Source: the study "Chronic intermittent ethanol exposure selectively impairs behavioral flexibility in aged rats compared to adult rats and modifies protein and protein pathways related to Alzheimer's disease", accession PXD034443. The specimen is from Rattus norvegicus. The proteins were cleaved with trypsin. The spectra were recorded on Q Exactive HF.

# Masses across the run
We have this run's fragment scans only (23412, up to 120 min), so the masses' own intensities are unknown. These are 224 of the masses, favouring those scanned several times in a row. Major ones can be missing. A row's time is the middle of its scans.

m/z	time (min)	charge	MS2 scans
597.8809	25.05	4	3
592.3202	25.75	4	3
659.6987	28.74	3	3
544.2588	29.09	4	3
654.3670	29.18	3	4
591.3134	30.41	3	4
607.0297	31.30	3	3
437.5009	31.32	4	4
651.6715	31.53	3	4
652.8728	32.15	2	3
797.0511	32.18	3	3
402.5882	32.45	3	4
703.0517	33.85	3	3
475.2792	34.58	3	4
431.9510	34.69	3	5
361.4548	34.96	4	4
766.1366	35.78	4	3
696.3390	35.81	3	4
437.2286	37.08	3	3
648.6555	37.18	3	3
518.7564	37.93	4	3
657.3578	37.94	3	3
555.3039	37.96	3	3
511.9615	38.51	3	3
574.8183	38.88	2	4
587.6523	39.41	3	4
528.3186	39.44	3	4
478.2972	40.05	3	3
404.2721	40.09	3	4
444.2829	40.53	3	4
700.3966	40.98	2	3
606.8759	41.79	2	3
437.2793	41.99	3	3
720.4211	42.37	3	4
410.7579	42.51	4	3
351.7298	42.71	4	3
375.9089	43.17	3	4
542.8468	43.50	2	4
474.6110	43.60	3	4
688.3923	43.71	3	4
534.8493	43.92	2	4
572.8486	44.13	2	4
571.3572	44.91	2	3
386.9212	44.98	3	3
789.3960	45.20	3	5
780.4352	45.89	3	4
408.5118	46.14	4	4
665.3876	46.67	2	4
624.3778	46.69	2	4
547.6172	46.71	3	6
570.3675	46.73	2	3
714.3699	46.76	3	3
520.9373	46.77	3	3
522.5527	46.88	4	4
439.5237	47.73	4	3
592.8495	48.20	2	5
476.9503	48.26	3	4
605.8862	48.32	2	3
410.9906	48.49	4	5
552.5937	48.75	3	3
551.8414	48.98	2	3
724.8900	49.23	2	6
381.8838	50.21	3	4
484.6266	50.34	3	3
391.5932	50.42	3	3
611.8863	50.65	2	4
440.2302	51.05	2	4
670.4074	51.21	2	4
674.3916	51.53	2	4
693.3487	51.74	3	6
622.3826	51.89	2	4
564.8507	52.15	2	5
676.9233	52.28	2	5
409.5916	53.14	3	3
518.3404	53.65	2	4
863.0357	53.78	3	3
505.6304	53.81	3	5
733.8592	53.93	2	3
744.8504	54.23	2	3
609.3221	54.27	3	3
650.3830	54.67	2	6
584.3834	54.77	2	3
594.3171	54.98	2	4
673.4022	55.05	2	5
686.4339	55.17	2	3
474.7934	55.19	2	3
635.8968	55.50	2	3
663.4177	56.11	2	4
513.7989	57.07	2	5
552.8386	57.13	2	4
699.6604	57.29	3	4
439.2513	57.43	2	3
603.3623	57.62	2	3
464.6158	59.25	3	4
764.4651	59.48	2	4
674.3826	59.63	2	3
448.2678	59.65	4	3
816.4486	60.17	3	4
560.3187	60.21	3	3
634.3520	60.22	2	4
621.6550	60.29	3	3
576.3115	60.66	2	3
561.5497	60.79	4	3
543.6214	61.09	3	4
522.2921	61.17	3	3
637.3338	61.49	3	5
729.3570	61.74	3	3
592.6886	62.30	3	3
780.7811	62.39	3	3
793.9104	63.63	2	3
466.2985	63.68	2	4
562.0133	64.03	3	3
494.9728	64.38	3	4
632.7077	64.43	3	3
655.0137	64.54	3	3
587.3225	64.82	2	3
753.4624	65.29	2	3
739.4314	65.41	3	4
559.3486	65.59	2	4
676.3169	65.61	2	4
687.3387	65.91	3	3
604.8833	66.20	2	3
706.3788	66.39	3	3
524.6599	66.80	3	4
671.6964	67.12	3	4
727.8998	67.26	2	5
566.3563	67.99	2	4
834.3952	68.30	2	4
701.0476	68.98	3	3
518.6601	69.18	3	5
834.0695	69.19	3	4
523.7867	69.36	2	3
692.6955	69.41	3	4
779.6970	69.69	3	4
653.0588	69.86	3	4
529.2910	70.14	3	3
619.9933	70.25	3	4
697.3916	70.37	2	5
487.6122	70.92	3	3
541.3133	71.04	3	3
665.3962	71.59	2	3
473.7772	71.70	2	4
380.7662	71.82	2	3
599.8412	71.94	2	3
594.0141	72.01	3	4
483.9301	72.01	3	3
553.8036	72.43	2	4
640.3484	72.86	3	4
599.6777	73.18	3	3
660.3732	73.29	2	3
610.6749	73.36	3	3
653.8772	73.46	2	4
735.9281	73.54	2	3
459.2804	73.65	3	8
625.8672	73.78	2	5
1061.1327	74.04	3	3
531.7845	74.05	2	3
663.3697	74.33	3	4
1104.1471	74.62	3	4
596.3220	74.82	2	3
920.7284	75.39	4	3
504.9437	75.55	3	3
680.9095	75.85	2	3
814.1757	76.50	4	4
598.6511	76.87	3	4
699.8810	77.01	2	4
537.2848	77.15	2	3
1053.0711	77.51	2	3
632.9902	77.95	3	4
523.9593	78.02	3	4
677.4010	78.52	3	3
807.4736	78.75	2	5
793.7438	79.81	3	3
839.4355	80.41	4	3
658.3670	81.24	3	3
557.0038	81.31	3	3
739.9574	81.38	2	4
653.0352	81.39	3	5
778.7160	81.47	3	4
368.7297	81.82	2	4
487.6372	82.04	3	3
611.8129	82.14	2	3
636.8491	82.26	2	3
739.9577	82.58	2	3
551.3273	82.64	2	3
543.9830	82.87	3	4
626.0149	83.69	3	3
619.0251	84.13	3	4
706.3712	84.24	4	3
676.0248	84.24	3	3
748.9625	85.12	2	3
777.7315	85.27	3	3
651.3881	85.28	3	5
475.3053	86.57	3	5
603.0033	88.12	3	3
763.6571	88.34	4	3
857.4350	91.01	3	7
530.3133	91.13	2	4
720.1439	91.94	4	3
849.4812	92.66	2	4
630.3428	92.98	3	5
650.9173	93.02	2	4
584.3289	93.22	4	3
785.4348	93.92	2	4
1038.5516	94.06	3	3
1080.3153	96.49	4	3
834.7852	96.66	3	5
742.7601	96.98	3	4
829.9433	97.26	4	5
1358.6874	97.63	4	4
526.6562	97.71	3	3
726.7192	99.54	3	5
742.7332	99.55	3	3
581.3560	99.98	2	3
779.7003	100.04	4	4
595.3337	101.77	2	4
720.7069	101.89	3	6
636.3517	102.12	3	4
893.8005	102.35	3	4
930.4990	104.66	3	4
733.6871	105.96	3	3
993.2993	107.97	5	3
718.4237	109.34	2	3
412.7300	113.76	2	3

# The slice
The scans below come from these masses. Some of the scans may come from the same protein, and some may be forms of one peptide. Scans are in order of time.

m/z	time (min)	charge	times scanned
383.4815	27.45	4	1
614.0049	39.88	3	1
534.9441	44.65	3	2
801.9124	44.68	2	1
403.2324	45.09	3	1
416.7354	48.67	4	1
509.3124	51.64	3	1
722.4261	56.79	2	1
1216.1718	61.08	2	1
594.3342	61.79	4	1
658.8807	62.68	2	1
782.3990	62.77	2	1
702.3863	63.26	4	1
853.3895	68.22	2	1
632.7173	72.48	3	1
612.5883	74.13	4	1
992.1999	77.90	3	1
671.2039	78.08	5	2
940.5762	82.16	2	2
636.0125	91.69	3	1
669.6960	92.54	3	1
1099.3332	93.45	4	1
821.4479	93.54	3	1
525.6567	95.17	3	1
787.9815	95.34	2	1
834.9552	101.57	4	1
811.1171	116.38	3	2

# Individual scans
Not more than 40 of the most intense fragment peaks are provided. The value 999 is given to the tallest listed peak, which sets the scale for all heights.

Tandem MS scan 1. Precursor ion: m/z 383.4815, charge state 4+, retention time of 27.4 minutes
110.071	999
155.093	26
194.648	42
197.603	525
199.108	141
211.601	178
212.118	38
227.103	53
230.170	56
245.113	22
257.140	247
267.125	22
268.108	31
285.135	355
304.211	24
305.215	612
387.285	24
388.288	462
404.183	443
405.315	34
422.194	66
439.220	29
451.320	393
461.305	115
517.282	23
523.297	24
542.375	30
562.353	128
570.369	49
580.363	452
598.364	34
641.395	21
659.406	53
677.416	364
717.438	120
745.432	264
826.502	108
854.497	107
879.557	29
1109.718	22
Peak assignments: 451.32 y1 +K[+304.2071], 580.36 y2 +E, 677.42 y3 +P, 1109.72 y4 +K[+304.2071], 285.14 b2 +HF, 422.19 b3 +H, 211.60 b3++, 854.50 b4 +K[+304.2071], 562.35 y2-H2O, 659.41 y3-H2O, 267.13 b2-H2O, 404.18 b3-H2O, 257.14 a2, 826.50 a4, 199.11 internal PE-CO, 227.10 internal PE, 542.38 internal HK[+304.2071]-CO, 570.37 internal HK[+304.2071], 717.44 internal FHK[+304.2071], 110.07 imm(H), 305.22 cleaved tag
First choice: HFHK[+304.2071]PEK[+304.2071]
How sure: high, 99%
Source protein: DENN domain-containing protein 5A (Dennd5a, G3V7Q0)

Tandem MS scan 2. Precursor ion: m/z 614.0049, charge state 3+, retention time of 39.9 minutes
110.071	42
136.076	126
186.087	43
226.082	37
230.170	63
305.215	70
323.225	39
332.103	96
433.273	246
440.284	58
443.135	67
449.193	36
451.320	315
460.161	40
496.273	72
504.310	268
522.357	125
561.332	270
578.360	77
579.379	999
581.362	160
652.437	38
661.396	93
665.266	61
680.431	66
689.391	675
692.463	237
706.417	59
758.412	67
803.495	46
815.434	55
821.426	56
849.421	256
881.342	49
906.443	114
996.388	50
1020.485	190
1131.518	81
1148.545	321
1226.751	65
Peak assignments: 451.32 y1 +K[+304.2071], 522.36 y2 +A, 579.38 y3 +G, 692.46 y4 +I, 433.27 b1 +[+304.2071]-Q, 504.31 b2 +A, 561.33 b3 +G, 689.39 b4 +Q, 849.42 b5 +C[+57.0215], 906.44 b6 +G, 1020.49 b7 +N, 1148.55 b8 +Q, 803.50 y5-NH3, 1131.52 b8-NH3, 661.40 a4, 821.43 a5, 186.09 internal GQ, 332.10 internal C[+57.0215]GN, 460.16 internal QC[+57.0215]GN, 305.22 cleaved tag
First choice: [+304.2071]-QAGQC[+57.0215]GNQIGAK[+304.2071]
How sure: high, 99%
Source protein: Tubulin beta-5 chain (Tubb5, P69897) (or a close relative)

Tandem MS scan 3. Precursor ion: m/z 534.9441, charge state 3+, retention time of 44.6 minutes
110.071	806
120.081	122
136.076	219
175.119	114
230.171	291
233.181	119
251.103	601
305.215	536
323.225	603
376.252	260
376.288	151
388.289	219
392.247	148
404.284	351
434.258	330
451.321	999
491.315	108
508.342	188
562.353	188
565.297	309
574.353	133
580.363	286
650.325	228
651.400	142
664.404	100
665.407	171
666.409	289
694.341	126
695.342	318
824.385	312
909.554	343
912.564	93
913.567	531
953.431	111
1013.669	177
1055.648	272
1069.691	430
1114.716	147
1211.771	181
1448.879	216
Peak assignments: 451.32 y1 +K[+304.2071], 580.36 y2 +E, 651.40 y3 +A, 434.26 b1 +[+304.2071]-E, 565.30 b2 +M, 694.34 b3 +E, 562.35 y2-H2O, 305.22 cleaved tag
First choice: [+304.2071]-EMEEEAEK[+304.2071]
How sure: high, 99%
Source protein: Polyadenylate-binding protein 2 (Pabpn1, A0A8I6A5F1)

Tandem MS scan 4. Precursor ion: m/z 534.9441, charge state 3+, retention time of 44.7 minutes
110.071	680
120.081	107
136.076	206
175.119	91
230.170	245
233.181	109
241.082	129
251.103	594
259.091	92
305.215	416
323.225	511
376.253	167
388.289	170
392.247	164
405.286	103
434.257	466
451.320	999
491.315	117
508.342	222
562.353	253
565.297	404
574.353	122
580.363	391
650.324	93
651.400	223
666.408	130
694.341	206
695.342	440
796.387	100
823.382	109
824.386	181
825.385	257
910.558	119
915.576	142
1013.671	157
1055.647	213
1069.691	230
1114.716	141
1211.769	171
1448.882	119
Same precursor as scan 3 and at about the same time. Shared peaks include scan 3's b1, b2, b3, y1, y2 and y3.
Peak assignments: 451.32 y1 +K[+304.2071], 580.36 y2 +E, 651.40 y3 +A, 434.26 b1 +[+304.2071]-E, 565.30 b2 +M, 694.34 b3 +E, 823.38 b4 +E, 562.35 y2-H2O, 305.22 cleaved tag
First choice: [+304.2071]-EMEEEAEK[+304.2071]
How sure: high, 99%
Source protein: Polyadenylate-binding protein 2 (Pabpn1, A0A8I6A5F1)

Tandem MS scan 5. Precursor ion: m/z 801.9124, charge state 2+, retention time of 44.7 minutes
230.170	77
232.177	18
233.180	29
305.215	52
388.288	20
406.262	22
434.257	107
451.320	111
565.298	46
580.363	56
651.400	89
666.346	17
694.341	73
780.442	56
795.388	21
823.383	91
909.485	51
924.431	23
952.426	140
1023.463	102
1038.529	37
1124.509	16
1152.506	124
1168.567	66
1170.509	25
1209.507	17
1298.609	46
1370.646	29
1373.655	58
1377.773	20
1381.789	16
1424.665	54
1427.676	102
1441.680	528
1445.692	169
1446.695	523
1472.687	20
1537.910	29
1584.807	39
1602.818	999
Same neutral mass as scan 3, in a different charge state and at about the same time. The peaks in common include scan 3's b1, b2, b3, y1, y2 and y3.
Peak assignments: 451.32 y1 +K[+304.2071], 580.36 y2 +E, 651.40 y3 +A, 780.44 y4 +E, 909.49 y5 +E, 1038.53 y6 +E, 434.26 b1 +[+304.2071]-E, 565.30 b2 +M, 694.34 b3 +E, 823.38 b4 +E, 952.43 b5 +E, 1023.46 b6 +A, 1152.51 b7 +E, 406.26 a1, 666.35 a3, 795.39 a4, 924.43 a5, 1124.51 a7, 1602.82 parent, 305.22 cleaved tag
First choice: [+304.2071]-EMEEEAEK[+304.2071]
How sure: high, 99%
Source protein: Polyadenylate-binding protein 2 (Pabpn1, A0A8I6A5F1)

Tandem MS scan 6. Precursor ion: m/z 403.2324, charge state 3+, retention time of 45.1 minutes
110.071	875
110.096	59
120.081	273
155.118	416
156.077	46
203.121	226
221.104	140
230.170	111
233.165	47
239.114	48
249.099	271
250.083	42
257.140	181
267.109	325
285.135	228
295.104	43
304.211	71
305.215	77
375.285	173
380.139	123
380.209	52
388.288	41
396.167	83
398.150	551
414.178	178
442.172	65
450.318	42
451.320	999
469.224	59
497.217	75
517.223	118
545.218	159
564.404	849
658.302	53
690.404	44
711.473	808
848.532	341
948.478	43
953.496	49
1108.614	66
Peak assignments: 451.32 y1 +K[+304.2071], 564.40 y2 +I, 711.47 y3 +F, 848.53 y4 +H, 1108.61 y6 +ME, 497.22 b4, 203.12 a2, 469.22 a4, 239.11 internal EH-CO, 249.10 internal EH-H2O, 257.14 internal HF-CO, 267.11 internal EH, 285.14 internal HF, 380.14 internal MEH-H2O, 396.17 internal EHF-H2O, 398.15 internal MEH, 414.18 internal EHF, 545.22 internal MEHF, 110.07 imm(H), 120.08 imm(F), 305.22 cleaved tag
First choice: VMEHFIK[+304.2071]
How sure: high, 99%
Source protein: Endoplasmic reticulum chaperone BiP (Hspa5, P06761)

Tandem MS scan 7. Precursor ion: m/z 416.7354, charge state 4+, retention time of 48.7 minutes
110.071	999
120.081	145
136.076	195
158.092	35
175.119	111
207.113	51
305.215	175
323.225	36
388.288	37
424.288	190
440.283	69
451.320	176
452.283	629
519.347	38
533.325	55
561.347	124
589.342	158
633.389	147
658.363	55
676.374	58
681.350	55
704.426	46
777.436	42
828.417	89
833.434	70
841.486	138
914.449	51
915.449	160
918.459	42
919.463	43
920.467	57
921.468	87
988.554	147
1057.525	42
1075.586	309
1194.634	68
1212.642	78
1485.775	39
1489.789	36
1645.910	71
Peak assignments: 451.32 y1 +K[+304.2071], 988.55 y6, 1075.59 y7 +S, 1212.64 y8 +H, 452.28 b1 +[+304.2071]-F, 589.34 b2 +H, 676.37 b3 +S, 1194.63 y8-H2O, 658.36 b3-H2O, 424.29 a1, 561.35 a2, 110.07 imm(H), 120.08 imm(F), 305.22 cleaved tag
First choice: [+304.2071]-FHSQQHGSK[+304.2071]
How sure: low, 40%
Next best: [+304.2071]-FHSTS[+79.9663]LRK[+304.2071] [very low, 15%]
The evidence is split between these peptides.

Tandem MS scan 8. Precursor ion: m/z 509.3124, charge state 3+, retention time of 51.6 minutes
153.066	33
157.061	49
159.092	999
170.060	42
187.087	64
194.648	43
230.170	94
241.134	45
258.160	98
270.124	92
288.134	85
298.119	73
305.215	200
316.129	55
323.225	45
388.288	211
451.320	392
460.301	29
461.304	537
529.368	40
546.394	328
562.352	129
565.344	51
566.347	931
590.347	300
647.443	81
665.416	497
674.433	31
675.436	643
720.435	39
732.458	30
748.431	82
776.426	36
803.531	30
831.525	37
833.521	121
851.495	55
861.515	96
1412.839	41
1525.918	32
Peak assignments: 451.32 y1 +K[+304.2071], 566.35 y2 +D, 665.42 y3 +V, 851.50 y4 +W, 1412.84 y6 +K[+304.2071]E, 546.39 b2 +IK[+304.2071], 675.44 b3 +E, 861.52 b4 +W, 529.37 b2-NH3, 647.44 a3, 833.52 a4, 1525.92 parent, 288.13 internal EW-CO, 298.12 internal EW-H2O, 316.13 internal EW, 562.35 internal K[+304.2071]E, 748.43 internal K[+304.2071]EW, 159.09 imm(W), 305.22 cleaved tag
First choice: IK[+304.2071]EWVDK[+304.2071]
How sure: high, 99%
Source protein: Obg-like ATPase 1 (Ola1, A0JPJ7)

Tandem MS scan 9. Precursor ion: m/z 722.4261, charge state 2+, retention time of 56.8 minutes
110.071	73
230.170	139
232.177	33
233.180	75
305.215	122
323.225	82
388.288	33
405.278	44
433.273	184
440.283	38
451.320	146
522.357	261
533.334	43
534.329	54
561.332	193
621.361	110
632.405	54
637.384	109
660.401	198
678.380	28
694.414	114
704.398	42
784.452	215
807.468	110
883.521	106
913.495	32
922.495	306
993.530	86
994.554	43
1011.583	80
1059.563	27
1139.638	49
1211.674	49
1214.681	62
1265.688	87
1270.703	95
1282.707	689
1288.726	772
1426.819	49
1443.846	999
Peak assignments: 451.32 y1 +K[+304.2071], 522.36 y2 +A, 637.38 y3 +D, 784.45 y4 +F, 883.52 y5 +V, 1011.58 y6 +Q, 433.27 b1 +[+304.2071]-Q, 561.33 b2 +Q, 660.40 b3 +V, 807.47 b4 +F, 922.50 b5 +D, 993.53 b6 +A, 994.55 y6-NH3, 405.28 a1, 533.33 a2, 632.41 a3, 1443.85 parent, 305.22 cleaved tag
First choice: [+304.2071]-QQVFDAK[+304.2071]
How sure: high, 99%
Source protein: Tubulin beta-5 chain (Tubb5, P69897)

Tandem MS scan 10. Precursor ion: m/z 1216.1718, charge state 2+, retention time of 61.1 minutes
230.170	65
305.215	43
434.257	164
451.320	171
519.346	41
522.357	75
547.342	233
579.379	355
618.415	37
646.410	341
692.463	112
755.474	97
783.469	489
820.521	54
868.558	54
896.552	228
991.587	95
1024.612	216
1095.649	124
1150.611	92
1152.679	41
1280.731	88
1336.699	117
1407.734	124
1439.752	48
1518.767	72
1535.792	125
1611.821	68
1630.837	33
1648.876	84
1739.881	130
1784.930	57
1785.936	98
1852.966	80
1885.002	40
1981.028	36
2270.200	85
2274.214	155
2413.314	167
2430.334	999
Peak assignments: 451.32 y1 +K[+304.2071], 522.36 y2 +A, 579.38 y3 +G, 692.46 y4 +I, 820.52 y5 +Q, 991.59 y7 +GN, 1336.70 y10 +GQC[+57.0215], 1407.73 y11 +A, 1535.79 y12 +Q, 1648.88 y13 +I, 1785.94 y14 +H, 1885.00 y15 +V, 434.26 b1 +[+304.2071]-E, 547.34 b2 +I, 646.41 b3 +V, 783.47 b4 +H, 896.55 b5 +I, 1024.61 b6 +Q, 1095.65 b7 +A, 1152.68 b8 +G, 1280.73 b9 +Q, 1611.82 b12 +C[+57.0215]GN, 1739.88 b13 +Q, 1852.97 b14 +I, 1981.03 b16 +GA, 1518.77 y12-NH3, 519.35 a2, 618.42 a3, 755.47 a4, 868.56 a5, 305.22 cleaved tag
First choice: [+304.2071]-EIVHIQAGQC[+57.0215]GNQIGAK[+304.2071]
How sure: low, 50%
Next best: [+304.2071]-EIVHLQAGQC[+57.0215]GNQIGAK[+304.2071] [low, 50%]
The I/L forms fit the peaks equally well.
Source protein: Tubulin beta-5 chain (Tubb5, P69897) (or a close relative)

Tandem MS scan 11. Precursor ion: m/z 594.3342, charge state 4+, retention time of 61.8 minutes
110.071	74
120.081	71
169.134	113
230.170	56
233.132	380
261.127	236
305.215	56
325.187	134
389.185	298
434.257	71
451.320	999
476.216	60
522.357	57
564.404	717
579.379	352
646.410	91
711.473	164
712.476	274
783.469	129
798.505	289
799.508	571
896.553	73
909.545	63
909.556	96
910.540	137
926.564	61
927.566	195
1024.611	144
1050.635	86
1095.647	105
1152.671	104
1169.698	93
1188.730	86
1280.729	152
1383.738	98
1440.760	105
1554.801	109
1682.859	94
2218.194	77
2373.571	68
Peak assignments: 451.32 y1 +K[+304.2071], 522.36 y2 +A, 579.38 y3 +G, 434.26 b1 +[+304.2071]-E, 646.41 b3 +IV, 783.47 b4 +H, 896.55 b5 +I, 1024.61 b6 +Q, 1095.65 b7 +A, 1152.67 b8 +G, 1280.73 b9 +Q, 1383.74 b10 +C, 1440.76 b11 +G, 1554.80 b12 +N, 1682.86 b13 +Q, 110.07 imm(H), 305.22 cleaved tag
First choice: [+304.2071]-EIVHIQAGQCGNQIGAK[+304.2071]
How sure: low, 50%
Next best: [+304.2071]-EIVHLQAGQCGNQIGAK[+304.2071] [low, 50%]
The I/L forms fit the peaks equally well.
Source protein: Tubulin beta-5 chain (Tubb5, P69897) (or a close relative)

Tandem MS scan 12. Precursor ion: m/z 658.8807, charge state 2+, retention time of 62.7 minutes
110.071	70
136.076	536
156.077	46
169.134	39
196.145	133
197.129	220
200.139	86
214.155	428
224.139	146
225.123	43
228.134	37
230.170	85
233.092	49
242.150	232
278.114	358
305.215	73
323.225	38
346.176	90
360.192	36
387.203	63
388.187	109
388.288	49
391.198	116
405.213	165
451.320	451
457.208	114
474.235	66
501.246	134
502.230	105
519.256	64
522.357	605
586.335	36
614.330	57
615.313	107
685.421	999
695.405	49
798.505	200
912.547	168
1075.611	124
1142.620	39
Peak assignments: 451.32 y1 +K[+304.2071], 522.36 y2 +A, 685.42 y3 +Y, 798.51 y4 +I, 912.55 y5 +N, 1075.61 y6 +Y, 242.15 b2 +QL, 405.21 b3 +Y, 519.26 b4 +N, 586.34 y7-NH3++, 224.14 b2-H2O, 225.12 b2-NH3, 387.20 b3-H2O, 388.19 b3-NH3, 501.25 b4-H2O, 502.23 b4-NH3, 614.33 b5-H2O, 615.31 b5-NH3, 214.16 a2, 200.14 internal NI-CO, 228.13 internal NI, 278.11 internal YN, 391.20 internal LYN, 136.08 imm(Y), 305.22 cleaved tag
First choice: QLYNIYAK[+304.2071]
How sure: high, 99%
Source protein: ATP-dependent Clp protease proteolytic subunit (Clpp, A6KQT9)

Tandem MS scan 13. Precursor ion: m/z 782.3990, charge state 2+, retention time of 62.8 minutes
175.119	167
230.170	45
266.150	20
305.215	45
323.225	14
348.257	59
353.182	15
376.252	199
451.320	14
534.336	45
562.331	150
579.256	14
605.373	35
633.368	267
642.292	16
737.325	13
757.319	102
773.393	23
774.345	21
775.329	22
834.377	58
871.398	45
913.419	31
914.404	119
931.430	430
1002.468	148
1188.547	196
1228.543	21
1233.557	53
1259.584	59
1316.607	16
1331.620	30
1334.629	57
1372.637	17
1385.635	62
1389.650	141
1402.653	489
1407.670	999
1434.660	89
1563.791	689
Peak assignments: 175.12 y1 +R, 579.26 y5, 737.33 y7 +AS, 834.38 y8 +P, 931.43 y9 +P, 1002.47 y10 +A, 1188.55 y11 +W, 376.25 b1 +[+304.2071]-A, 562.33 b2 +W, 633.37 b3 +A, 913.42 y9-H2O, 914.40 y9-NH3, 348.26 a1, 534.34 a2, 605.37 a3, 773.39 parent-H2O++, 1563.79 parent, 266.15 internal APP, 353.18 internal PPAS, 305.22 cleaved tag
First choice: [+304.2071]-AWAPPASSMADR
How sure: high, 99%
Source protein: Synaptopodin (Synpo, Q9Z327)

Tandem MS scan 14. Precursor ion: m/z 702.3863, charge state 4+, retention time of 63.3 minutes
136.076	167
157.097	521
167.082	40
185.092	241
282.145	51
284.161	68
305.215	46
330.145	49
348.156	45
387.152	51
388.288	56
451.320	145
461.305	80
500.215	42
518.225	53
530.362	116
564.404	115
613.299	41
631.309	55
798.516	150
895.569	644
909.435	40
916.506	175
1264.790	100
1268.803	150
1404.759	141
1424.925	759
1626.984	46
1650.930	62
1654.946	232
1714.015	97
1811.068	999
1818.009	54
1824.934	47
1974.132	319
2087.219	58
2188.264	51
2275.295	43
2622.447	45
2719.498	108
Peak assignments: 451.32 y1 +K[+304.2071], 564.40 y2 +L, 798.52 y4 +PH, 895.57 y5 +P, 1424.93 y7 +PK[+304.2071], 1626.98 y9 +SD, 1714.02 y10 +S, 1811.07 y11 +P, 1974.13 y12 +Y, 2087.22 y13 +L, 2188.26 y14 +T, 2275.30 y15 +S, 2622.45 y18 +PSY, 2719.50 y19 +P, 185.09 b2 +SP, 282.15 b3 +P, 167.08 b2-H2O, 157.10 a2, 330.15 internal PSY-H2O, 348.16 internal PSY, 387.15 internal PSSD, 530.36 internal PK[+304.2071], 916.51 internal PSSDPK[+304.2071], 136.08 imm(Y), 305.22 cleaved tag
First choice: SPPSYSTLYPSSDPK[+304.2071]PPHLK[+304.2071]
How sure: high, 99%
Source protein: Synaptopodin (Synpo, Q9Z327)

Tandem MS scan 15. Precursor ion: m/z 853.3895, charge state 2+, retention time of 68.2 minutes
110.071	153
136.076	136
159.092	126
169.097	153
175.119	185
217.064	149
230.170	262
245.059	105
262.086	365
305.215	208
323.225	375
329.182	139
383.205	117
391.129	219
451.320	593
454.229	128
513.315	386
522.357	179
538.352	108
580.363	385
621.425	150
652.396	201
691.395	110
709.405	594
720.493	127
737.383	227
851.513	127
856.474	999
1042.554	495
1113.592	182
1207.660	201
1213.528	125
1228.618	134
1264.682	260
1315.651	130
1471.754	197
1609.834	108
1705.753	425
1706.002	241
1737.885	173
Peak assignments: 451.32 y1 +K[+304.2071], 580.36 y2 +E, 709.41 y3 +E, 856.47 y4 +F, 1042.55 y5 +W, 1113.59 y6 +A, 1228.62 y7 +D, 1315.65 y8 +S, 262.09 b2 +M[+15.9949]N, 391.13 b3 +E, 691.40 y3-H2O, 245.06 b2-NH3, 159.09 imm(W), 305.22 cleaved tag
First choice: M[+15.9949]NESDAWFEEK[+304.2071]
How sure: high, 99%
Source protein: Sorting nexin-2 (Snx2, F7ENB2)

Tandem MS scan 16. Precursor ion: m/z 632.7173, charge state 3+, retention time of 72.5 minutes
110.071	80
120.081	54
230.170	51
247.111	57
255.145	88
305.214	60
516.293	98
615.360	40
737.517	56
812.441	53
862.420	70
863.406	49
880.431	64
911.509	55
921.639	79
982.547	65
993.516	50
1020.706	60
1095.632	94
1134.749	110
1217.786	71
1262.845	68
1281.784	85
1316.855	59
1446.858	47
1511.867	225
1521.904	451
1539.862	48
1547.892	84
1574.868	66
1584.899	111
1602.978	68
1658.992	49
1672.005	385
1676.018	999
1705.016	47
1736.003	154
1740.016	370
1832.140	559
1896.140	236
Peak assignments: 516.29 y4, 615.36 y5 +V, 737.52 b1 +[+304.2071]-K[+304.2071], 921.64 b3 +LA, 1020.71 b4 +V, 1134.75 b5 +N, 1281.78 b6 +M[+15.9949], 255.15 y2-NH3, 812.44 y7-CH4SO, 911.51 y8-CH4SO, 982.55 y9-CH4SO, 1095.63 y10-CH4SO, 1217.79 b6-CH4SO, 1316.86 b7-CH4SO, 1896.14 parent, 120.08 imm(F), 305.21 cleaved tag
First choice: [+304.2071]-K[+304.2071]LAVNM[+15.9949]VPFPR
How sure: fairly high, 90%
Source protein: Tubulin beta-5 chain (Tubb5, P69897) (or a close relative)

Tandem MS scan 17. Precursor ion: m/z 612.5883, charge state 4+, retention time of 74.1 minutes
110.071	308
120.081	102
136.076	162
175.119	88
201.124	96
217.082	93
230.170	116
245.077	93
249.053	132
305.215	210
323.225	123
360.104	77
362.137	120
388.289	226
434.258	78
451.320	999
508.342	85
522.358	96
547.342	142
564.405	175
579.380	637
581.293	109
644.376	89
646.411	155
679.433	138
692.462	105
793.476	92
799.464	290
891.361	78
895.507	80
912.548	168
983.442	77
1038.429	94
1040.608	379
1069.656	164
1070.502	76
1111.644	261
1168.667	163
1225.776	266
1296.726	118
Peak assignments: 451.32 y1 +K[+304.2071], 522.36 y2 +A, 579.38 y3 +G, 692.46 y4 +I, 434.26 b1 +[+304.2071]-E, 547.34 b2 +I, 646.41 b3 +V, 799.46 b4 +H[+15.9949], 912.55 b5 +I, 1040.61 b6 +Q, 1111.64 b7 +A, 1168.67 b8 +G, 1296.73 b9 +Q, 110.07 imm(H), 305.22 cleaved tag
First choice: [+304.2071]-EIVH[+15.9949]IQAGQC[+57.0215]GNQIGAK[+304.2071]
How sure: low, 45%
Next best: [+304.2071]-EIVH[+15.9949]LQAGQC[+57.0215]GNQIGAK[+304.2071] [low, 45%]
The I/L forms fit the peaks equally well.
Source protein: Tubulin beta-5 chain (Tubb5, P69897) (or a close relative)

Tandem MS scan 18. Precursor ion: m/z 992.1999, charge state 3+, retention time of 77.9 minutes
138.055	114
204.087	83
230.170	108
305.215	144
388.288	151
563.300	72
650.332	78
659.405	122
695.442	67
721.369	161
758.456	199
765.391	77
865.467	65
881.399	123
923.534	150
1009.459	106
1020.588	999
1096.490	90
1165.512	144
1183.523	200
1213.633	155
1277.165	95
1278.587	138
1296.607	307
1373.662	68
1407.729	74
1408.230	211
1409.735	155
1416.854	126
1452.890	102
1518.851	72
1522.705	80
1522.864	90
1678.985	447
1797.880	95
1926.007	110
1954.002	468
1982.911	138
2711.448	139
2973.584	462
Peak assignments: 695.44 y3 +K[+304.2071]PF, 923.53 y5 +PM, 1020.59 y6 +P, 1452.89 y7 +K[+304.2071], 1678.99 y9 +PE, 563.30 b2 +[+304.2071]-EE, 650.33 b3 +S, 721.37 b4 +A, 881.40 b5 +C[+57.0215], 1009.46 b6 +Q, 1096.49 b7 +S, 1183.52 b8 +S, 1296.61 b9 +L, 1522.71 b11 +PE, 1165.51 b8-H2O, 1278.59 b9-H2O, 659.41 internal PEK[+304.2071], 758.46 internal K[+304.2071]PPM, 305.22 cleaved tag
First choice: [+304.2071]-EESAC[+57.0215]QSSLPEK[+304.2071]PPMK[+304.2071]PF
How sure: high, 99%
Source protein: Immunoglobulin-binding protein 1 (Igbp1, O08836)

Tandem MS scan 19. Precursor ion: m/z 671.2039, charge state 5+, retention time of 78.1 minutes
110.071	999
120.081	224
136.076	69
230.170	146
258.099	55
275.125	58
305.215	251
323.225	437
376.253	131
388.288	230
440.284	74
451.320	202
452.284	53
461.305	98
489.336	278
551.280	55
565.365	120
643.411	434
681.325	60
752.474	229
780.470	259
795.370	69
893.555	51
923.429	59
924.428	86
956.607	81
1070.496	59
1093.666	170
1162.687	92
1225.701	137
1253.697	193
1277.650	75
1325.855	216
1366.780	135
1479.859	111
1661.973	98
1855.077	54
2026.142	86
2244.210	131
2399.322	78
Peak assignments: none
First choice: unassigned

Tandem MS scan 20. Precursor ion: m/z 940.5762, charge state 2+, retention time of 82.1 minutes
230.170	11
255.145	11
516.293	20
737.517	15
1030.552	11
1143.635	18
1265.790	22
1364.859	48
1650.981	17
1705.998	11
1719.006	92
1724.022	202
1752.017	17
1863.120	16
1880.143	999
Compared with scan 16, this peptide measures about 15.99 Da lighter. Shared peaks include that scan's b1 and y4. Moved by the same mass: that scan's b6 to 1265.79.
Peak assignments: 516.29 y4, 1030.55 y9, 1143.64 y10 +L, 737.52 b1 +[+304.2071]-K[+304.2071], 1265.79 b6, 1364.86 b7 +V, 255.15 y2-NH3, 1880.14 parent
First choice: [+304.2071]-K[+304.2071]LAVNMVPFPR
How sure: fairly high, 90%
Source protein: Tubulin beta-5 chain (Tubb5, P69897) (or a close relative)

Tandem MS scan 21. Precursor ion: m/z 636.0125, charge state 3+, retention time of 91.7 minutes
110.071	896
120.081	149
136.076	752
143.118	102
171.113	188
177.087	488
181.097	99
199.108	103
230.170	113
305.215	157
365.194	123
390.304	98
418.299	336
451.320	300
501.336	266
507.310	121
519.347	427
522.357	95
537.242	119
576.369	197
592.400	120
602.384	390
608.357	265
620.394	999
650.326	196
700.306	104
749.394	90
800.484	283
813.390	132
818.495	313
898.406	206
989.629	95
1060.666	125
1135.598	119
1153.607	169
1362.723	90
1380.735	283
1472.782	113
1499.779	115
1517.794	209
Peak assignments: 177.09 y2 +SA, 418.30 b1 +[+304.2071]-L, 519.35 b2 +T, 620.39 b3 +T, 818.50 b5 +PT, 1153.61 b8 +YGD, 1380.74 b10 +LN, 1517.79 b11 +H, 501.34 b2-H2O, 602.38 b3-H2O, 800.48 b5-H2O, 1135.60 b8-H2O, 1362.72 b10-H2O, 1499.78 b11-H2O, 390.30 a1, 592.40 a3, 171.11 internal TP-CO, 181.10 internal TP-H2O, 199.11 internal TP, 365.19 internal LNH, 110.07 imm(H), 136.08 imm(Y), 305.22 cleaved tag
First choice: [+304.2071]-LTTPTYGDLNHLVSA
How sure: high, 99%
Source protein: Tubulin beta-5 chain (Tubb5, P69897) (or a close relative)

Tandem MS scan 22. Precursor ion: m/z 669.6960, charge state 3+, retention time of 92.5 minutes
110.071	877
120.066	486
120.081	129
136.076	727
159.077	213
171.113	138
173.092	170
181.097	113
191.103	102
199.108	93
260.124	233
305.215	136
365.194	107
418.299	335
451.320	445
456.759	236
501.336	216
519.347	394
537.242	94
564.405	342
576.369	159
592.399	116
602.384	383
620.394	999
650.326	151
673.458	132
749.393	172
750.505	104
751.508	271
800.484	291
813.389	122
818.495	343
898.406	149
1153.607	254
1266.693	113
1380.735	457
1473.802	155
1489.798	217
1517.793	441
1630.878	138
Relative to scan 21, the neutral mass is about 101.05 Da heavier. The peaks in common include that scan's b1, b2, b3, b5, b8, b10 and b11.
Peak assignments: 120.07 y1 +T, 191.10 y2 +A, 418.30 b1 +[+304.2071]-L, 519.35 b2 +T, 620.39 b3 +T, 818.50 b5 +PT, 1153.61 b8 +YGD, 1266.69 b9 +L, 1380.74 b10 +N, 1517.79 b11 +H, 1630.88 b12 +L, 173.09 y2-H2O, 260.12 y3-H2O, 501.34 b2-H2O, 602.38 b3-H2O, 800.48 b5-H2O, 592.40 a3, 1489.80 a11, 159.08 internal SA, 171.11 internal TP-CO, 181.10 internal TP-H2O, 199.11 internal TP, 365.19 internal LNH, 110.07 imm(H), 136.08 imm(Y), 305.22 cleaved tag
First choice: [+304.2071]-LTTPTYGDLNHLVSAT
How sure: high, 99%
Source protein: Tubulin beta-5 chain (Tubb5, P69897) (or a close relative)

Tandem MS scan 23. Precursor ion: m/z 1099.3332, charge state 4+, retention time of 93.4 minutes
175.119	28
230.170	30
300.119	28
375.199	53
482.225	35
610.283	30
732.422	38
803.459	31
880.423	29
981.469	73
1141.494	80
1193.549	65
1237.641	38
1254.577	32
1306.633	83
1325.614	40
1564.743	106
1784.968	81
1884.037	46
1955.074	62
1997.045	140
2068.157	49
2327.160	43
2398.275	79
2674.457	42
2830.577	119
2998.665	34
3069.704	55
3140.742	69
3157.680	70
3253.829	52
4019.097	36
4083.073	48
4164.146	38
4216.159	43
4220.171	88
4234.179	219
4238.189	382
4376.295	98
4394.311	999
Peak assignments: 175.12 y1 +R, 375.20 y3 +AE, 1141.49 y11, 1254.58 y12 +I, 1325.61 y13 +A, 1564.74 y16 +PAA, 1997.05 y17 +K[+304.2071], 2327.16 y20 +TND, 3157.68 y25, 4019.10 y33, 732.42 b4, 803.46 b5 +A, 1237.64 b9, 1784.97 b11 +K[+304.2071]D, 1884.04 b12 +V, 1955.07 b13 +A, 2068.16 b14 +I, 2398.28 b17 +TND, 2830.58 b18 +K[+304.2071], 2998.67 b20 +PA, 3069.70 b21 +A, 3140.74 b22 +A, 3253.83 b23 +I, 4220.17 b33, 4394.31 parent
First choice: [+304.2071]-ANLEAFTADK[+304.2071]DVAITNDK[+304.2071]PAAAIGMAGSFTDAER
How sure: fairly high, 90%
Source protein: Kinesin-1 heavy chain (Kif5b, Q2PQA9)

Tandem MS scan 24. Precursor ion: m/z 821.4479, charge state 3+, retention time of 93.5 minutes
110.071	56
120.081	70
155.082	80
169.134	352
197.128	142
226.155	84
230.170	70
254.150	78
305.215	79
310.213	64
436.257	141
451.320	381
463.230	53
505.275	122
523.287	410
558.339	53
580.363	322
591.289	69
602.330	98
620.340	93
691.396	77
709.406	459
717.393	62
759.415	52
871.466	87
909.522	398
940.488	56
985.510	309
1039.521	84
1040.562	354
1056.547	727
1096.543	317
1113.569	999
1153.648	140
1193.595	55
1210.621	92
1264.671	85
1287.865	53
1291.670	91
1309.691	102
Peak assignments: 451.32 y1 +K[+304.2071], 580.36 y2 +E, 709.41 y3 +E, 909.52 y5 +SL, 1040.56 y6 +M, 1153.65 y7 +I, 436.26 b1 +[+304.2071]-M, 523.29 b2 +S, 620.34 b3 +P, 717.39 b4 +P, 871.47 b6 +PG, 985.51 b7 +N, 1056.55 b8 +A, 1113.57 b9 +G, 1210.62 b10 +P, 1309.69 b11 +V, 691.40 y3-H2O, 505.28 b2-H2O, 602.33 b3-H2O, 1039.52 b8-NH3, 1096.54 b9-NH3, 1193.60 b10-NH3, 1291.67 b11-H2O, 155.08 internal PG, 169.13 internal PV-CO, 197.13 internal PV, 254.15 internal GPV, 310.21 internal PVI, 463.23 internal PPPGN, 305.22 cleaved tag
First choice: [+304.2071]-MSPPPGNAGPVIMSLEEK[+304.2071]
How sure: high, 99%
Source protein: Polyadenylate-binding protein 2 (Pabpn1, A0A8I6A5F1)

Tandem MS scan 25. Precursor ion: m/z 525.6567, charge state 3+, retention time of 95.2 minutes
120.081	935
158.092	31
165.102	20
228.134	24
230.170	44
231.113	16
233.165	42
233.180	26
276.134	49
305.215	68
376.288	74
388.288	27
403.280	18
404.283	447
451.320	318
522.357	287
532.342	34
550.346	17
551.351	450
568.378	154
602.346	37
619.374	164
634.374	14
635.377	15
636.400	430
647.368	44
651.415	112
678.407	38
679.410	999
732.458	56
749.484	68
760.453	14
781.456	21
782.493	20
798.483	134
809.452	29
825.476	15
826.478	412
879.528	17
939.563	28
Peak assignments: 451.32 y1 +K[+304.2071], 522.36 y2 +A, 636.40 y3 +N, 749.48 y4 +L, 404.28 b1 +[+304.2071]-V, 551.35 b2 +F, 679.41 b3 +Q, 826.48 b4 +F, 939.56 b5 +L, 619.37 y3-NH3, 732.46 y4-NH3, 879.53 y5-NH3, 809.45 b4-NH3, 376.29 a1, 651.42 a3, 798.48 a4, 228.13 internal LN, 276.13 internal FQ, 120.08 imm(F), 305.22 cleaved tag
First choice: [+304.2071]-VFQFLNAK[+304.2071]
How sure: high, 99%
Source protein: Large ribosomal subunit protein eL24 (Rpl24, P83732)

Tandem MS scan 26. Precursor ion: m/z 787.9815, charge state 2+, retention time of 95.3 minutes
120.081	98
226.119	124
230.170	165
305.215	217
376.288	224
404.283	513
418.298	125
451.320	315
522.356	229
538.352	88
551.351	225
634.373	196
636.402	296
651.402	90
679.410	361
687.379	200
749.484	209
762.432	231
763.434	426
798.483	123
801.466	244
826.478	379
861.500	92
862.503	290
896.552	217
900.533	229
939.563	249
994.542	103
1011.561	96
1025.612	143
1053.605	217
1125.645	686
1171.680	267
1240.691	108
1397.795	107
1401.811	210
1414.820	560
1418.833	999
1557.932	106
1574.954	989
Same neutral mass as scan 25, at another charge and at about the same time. Recurring here: that scan's b2, b3, b4, b5, y1, y2, y3 and y4.
Peak assignments: 451.32 y1 +K[+304.2071], 522.36 y2 +A, 636.40 y3 +N, 749.48 y4 +L, 896.55 y5 +F, 1171.68 y7 +FQ, 404.28 b1 +[+304.2071]-V, 551.35 b2 +F, 679.41 b3 +Q, 826.48 b4 +F, 939.56 b5 +L, 1053.61 b6 +N, 376.29 a1, 798.48 a4, 1025.61 a6, 1574.95 parent, 120.08 imm(F), 305.22 cleaved tag
First choice: [+304.2071]-VFQFLNAK[+304.2071]
How sure: high, 99%
Source protein: Large ribosomal subunit protein eL24 (Rpl24, P83732)
Likely interfering peptide: [+304.2071]-LTDQVMQNPQVLAALQER, charge 3, m/z 786.76; its peaks: 634.37 b3, 687.38 y6, 762.43 b4, 861.50 b5

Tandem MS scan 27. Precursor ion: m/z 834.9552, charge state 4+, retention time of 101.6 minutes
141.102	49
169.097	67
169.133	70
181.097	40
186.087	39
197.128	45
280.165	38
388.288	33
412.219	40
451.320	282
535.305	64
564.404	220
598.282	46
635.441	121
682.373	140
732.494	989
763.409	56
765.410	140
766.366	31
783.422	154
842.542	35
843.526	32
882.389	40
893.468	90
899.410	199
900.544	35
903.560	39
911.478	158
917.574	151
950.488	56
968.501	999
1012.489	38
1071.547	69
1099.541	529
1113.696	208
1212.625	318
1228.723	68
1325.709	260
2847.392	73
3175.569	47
Peak assignments: 451.32 y1 +K[+304.2071], 564.40 y2 +L, 635.44 y3 +A, 732.49 y4 +P, 917.57 y6 +GQ, 1113.70 y8 +PV, 1228.72 y9 +D, 535.31 b2 +[+304.2071]-TE, 682.37 b3 +F, 783.42 b4 +T, 911.48 b5 +Q, 968.50 b6 +G, 1099.54 b7 +M, 1212.63 b8 +I, 1325.71 b9 +L, 843.53 y5-NH3, 900.54 y6-NH3, 765.41 b4-H2O, 893.47 b5-H2O, 950.49 b6-H2O, 1071.55 a7, 141.10 internal PA-CO, 169.10 internal PA, 169.13 internal PV-CO, 186.09 internal QG, 197.13 internal PV, 412.22 internal PTVN, 598.28 internal PTVNGE
First choice: [+304.2071]-TEFTQGMILPTVNGESVDPVGQPALK[+304.2071]
How sure: high, 99%
Source protein: Activator of 90 kDa heat shock protein ATPase homolog 1 (Ahsa1, M0R811)

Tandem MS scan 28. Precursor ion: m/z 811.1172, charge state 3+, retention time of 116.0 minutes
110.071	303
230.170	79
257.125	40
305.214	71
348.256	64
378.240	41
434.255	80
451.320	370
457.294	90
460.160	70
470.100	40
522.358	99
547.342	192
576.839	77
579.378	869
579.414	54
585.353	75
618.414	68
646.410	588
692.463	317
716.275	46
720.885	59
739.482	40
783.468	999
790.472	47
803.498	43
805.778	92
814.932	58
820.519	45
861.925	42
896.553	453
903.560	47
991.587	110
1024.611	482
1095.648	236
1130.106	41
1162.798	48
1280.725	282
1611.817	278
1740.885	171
Peak assignments: 451.32 y1 +K[+304.2071], 522.36 y2 +A, 579.38 y3 +G, 692.46 y4 +I, 820.52 y5 +Q, 991.59 y7 +GN, 434.26 b1 +[+304.2071]-E, 547.34 b2 +I, 646.41 b3 +V, 783.47 b4 +H, 896.55 b5 +I, 1024.61 b6 +Q, 1095.65 b7 +A, 576.84 b8++ +G, 1280.73 b9 +Q, 720.89 b10++ +C[+57.0215], 1611.82 b12 +GN, 803.50 y5-NH3, 861.93 b13-NH3++, 618.41 a3, 257.13 internal QAG, 460.16 internal QC[+57.0215]GN, 110.07 imm(H), 305.21 cleaved tag
First choice: [+304.2071]-EIVHIQAGQC[+57.0215]GNQIGAK[+304.2071]
How sure: low, 50%
Next best: [+304.2071]-EIVHLQAGQC[+57.0215]GNQIGAK[+304.2071] [low, 50%]
The I/L forms fit the peaks equally well.
Source protein: Tubulin beta-5 chain (Tubb5, P69897) (or a close relative)

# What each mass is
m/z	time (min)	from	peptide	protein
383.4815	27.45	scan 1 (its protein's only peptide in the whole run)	HFHK[+304.2071]PEK[+304.2071]	Dennd5a (rests on one peptide)
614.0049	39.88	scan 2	[+304.2071]-QAGQC[+57.0215]GNQIGAK[+304.2071]	Tubb5 (or a close relative)
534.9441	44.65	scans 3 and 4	[+304.2071]-EMEEEAEK[+304.2071]	Pabpn1
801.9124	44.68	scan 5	[+304.2071]-EMEEEAEK[+304.2071]	Pabpn1
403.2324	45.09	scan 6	VMEHFIK[+304.2071]	Hspa5
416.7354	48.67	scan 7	[+304.2071]-FHSQQHGSK[+304.2071] (only a guess)	-
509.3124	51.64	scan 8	IK[+304.2071]EWVDK[+304.2071]	Ola1
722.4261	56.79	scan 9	[+304.2071]-QQVFDAK[+304.2071]	Tubb5
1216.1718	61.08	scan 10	[+304.2071]-EIVHIQAGQC[+57.0215]GNQIGAK[+304.2071] (I or L uncertain)	Tubb5 (or a close relative)
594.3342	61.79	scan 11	[+304.2071]-EIVHIQAGQCGNQIGAK[+304.2071] (I or L uncertain)	Tubb5 (or a close relative)
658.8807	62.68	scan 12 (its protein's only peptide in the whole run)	QLYNIYAK[+304.2071]	Clpp (rests on one peptide)
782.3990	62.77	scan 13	[+304.2071]-AWAPPASSMADR	Synpo
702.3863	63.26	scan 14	SPPSYSTLYPSSDPK[+304.2071]PPHLK[+304.2071]	Synpo
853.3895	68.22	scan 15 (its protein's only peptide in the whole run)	M[+15.9949]NESDAWFEEK[+304.2071]	Snx2 (rests on one peptide)
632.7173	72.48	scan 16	[+304.2071]-K[+304.2071]LAVNM[+15.9949]VPFPR	Tubb5 (or a close relative)
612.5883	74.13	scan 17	[+304.2071]-EIVH[+15.9949]IQAGQC[+57.0215]GNQIGAK[+304.2071] (I or L uncertain)	Tubb5 (or a close relative)
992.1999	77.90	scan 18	[+304.2071]-EESAC[+57.0215]QSSLPEK[+304.2071]PPMK[+304.2071]PF	Igbp1
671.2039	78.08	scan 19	no label	-
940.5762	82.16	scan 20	[+304.2071]-K[+304.2071]LAVNMVPFPR	Tubb5 (or a close relative)
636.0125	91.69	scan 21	[+304.2071]-LTTPTYGDLNHLVSA	Tubb5 (or a close relative)
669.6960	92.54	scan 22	[+304.2071]-LTTPTYGDLNHLVSAT	Tubb5 (or a close relative)
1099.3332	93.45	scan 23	[+304.2071]-ANLEAFTADK[+304.2071]DVAITNDK[+304.2071]PAAAIGMAGSFTDAER	Kif5b
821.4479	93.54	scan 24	[+304.2071]-MSPPPGNAGPVIMSLEEK[+304.2071]	Pabpn1
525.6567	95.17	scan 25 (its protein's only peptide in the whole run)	[+304.2071]-VFQFLNAK[+304.2071]	Rpl24 (rests on one peptide)
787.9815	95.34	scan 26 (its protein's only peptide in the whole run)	[+304.2071]-VFQFLNAK[+304.2071]	Rpl24 (rests on one peptide)
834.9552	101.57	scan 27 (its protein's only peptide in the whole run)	[+304.2071]-TEFTQGMILPTVNGESVDPVGQPALK[+304.2071]	Ahsa1 (rests on one peptide)
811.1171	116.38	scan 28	[+304.2071]-EIVHIQAGQC[+57.0215]GNQIGAK[+304.2071] (I or L uncertain)	Tubb5 (or a close relative)

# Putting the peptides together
- Scans 2, 9, 10, 11, 16, 17, 20, 21, 22 and 28: 6 peptides of Tubulin beta-5 chain (Tubb5, P69897). These scans cover residues 3-19, 217-232, 252-262 and 291-297 of its 444 residues. 5 of the peptides could also come from a close relative.
- Scans 3, 4, 5 and 24: 2 peptides of Polyadenylate-binding protein 2 (Pabpn1, A0A8I6A5F1). These scans cover residues 124-131 and 145-162 of its 320 residues.
- Scans 13 and 14: 2 peptides of Synaptopodin (Synpo, Q9Z327). These scans cover residues 502-513 and 569-588 of its 931 residues.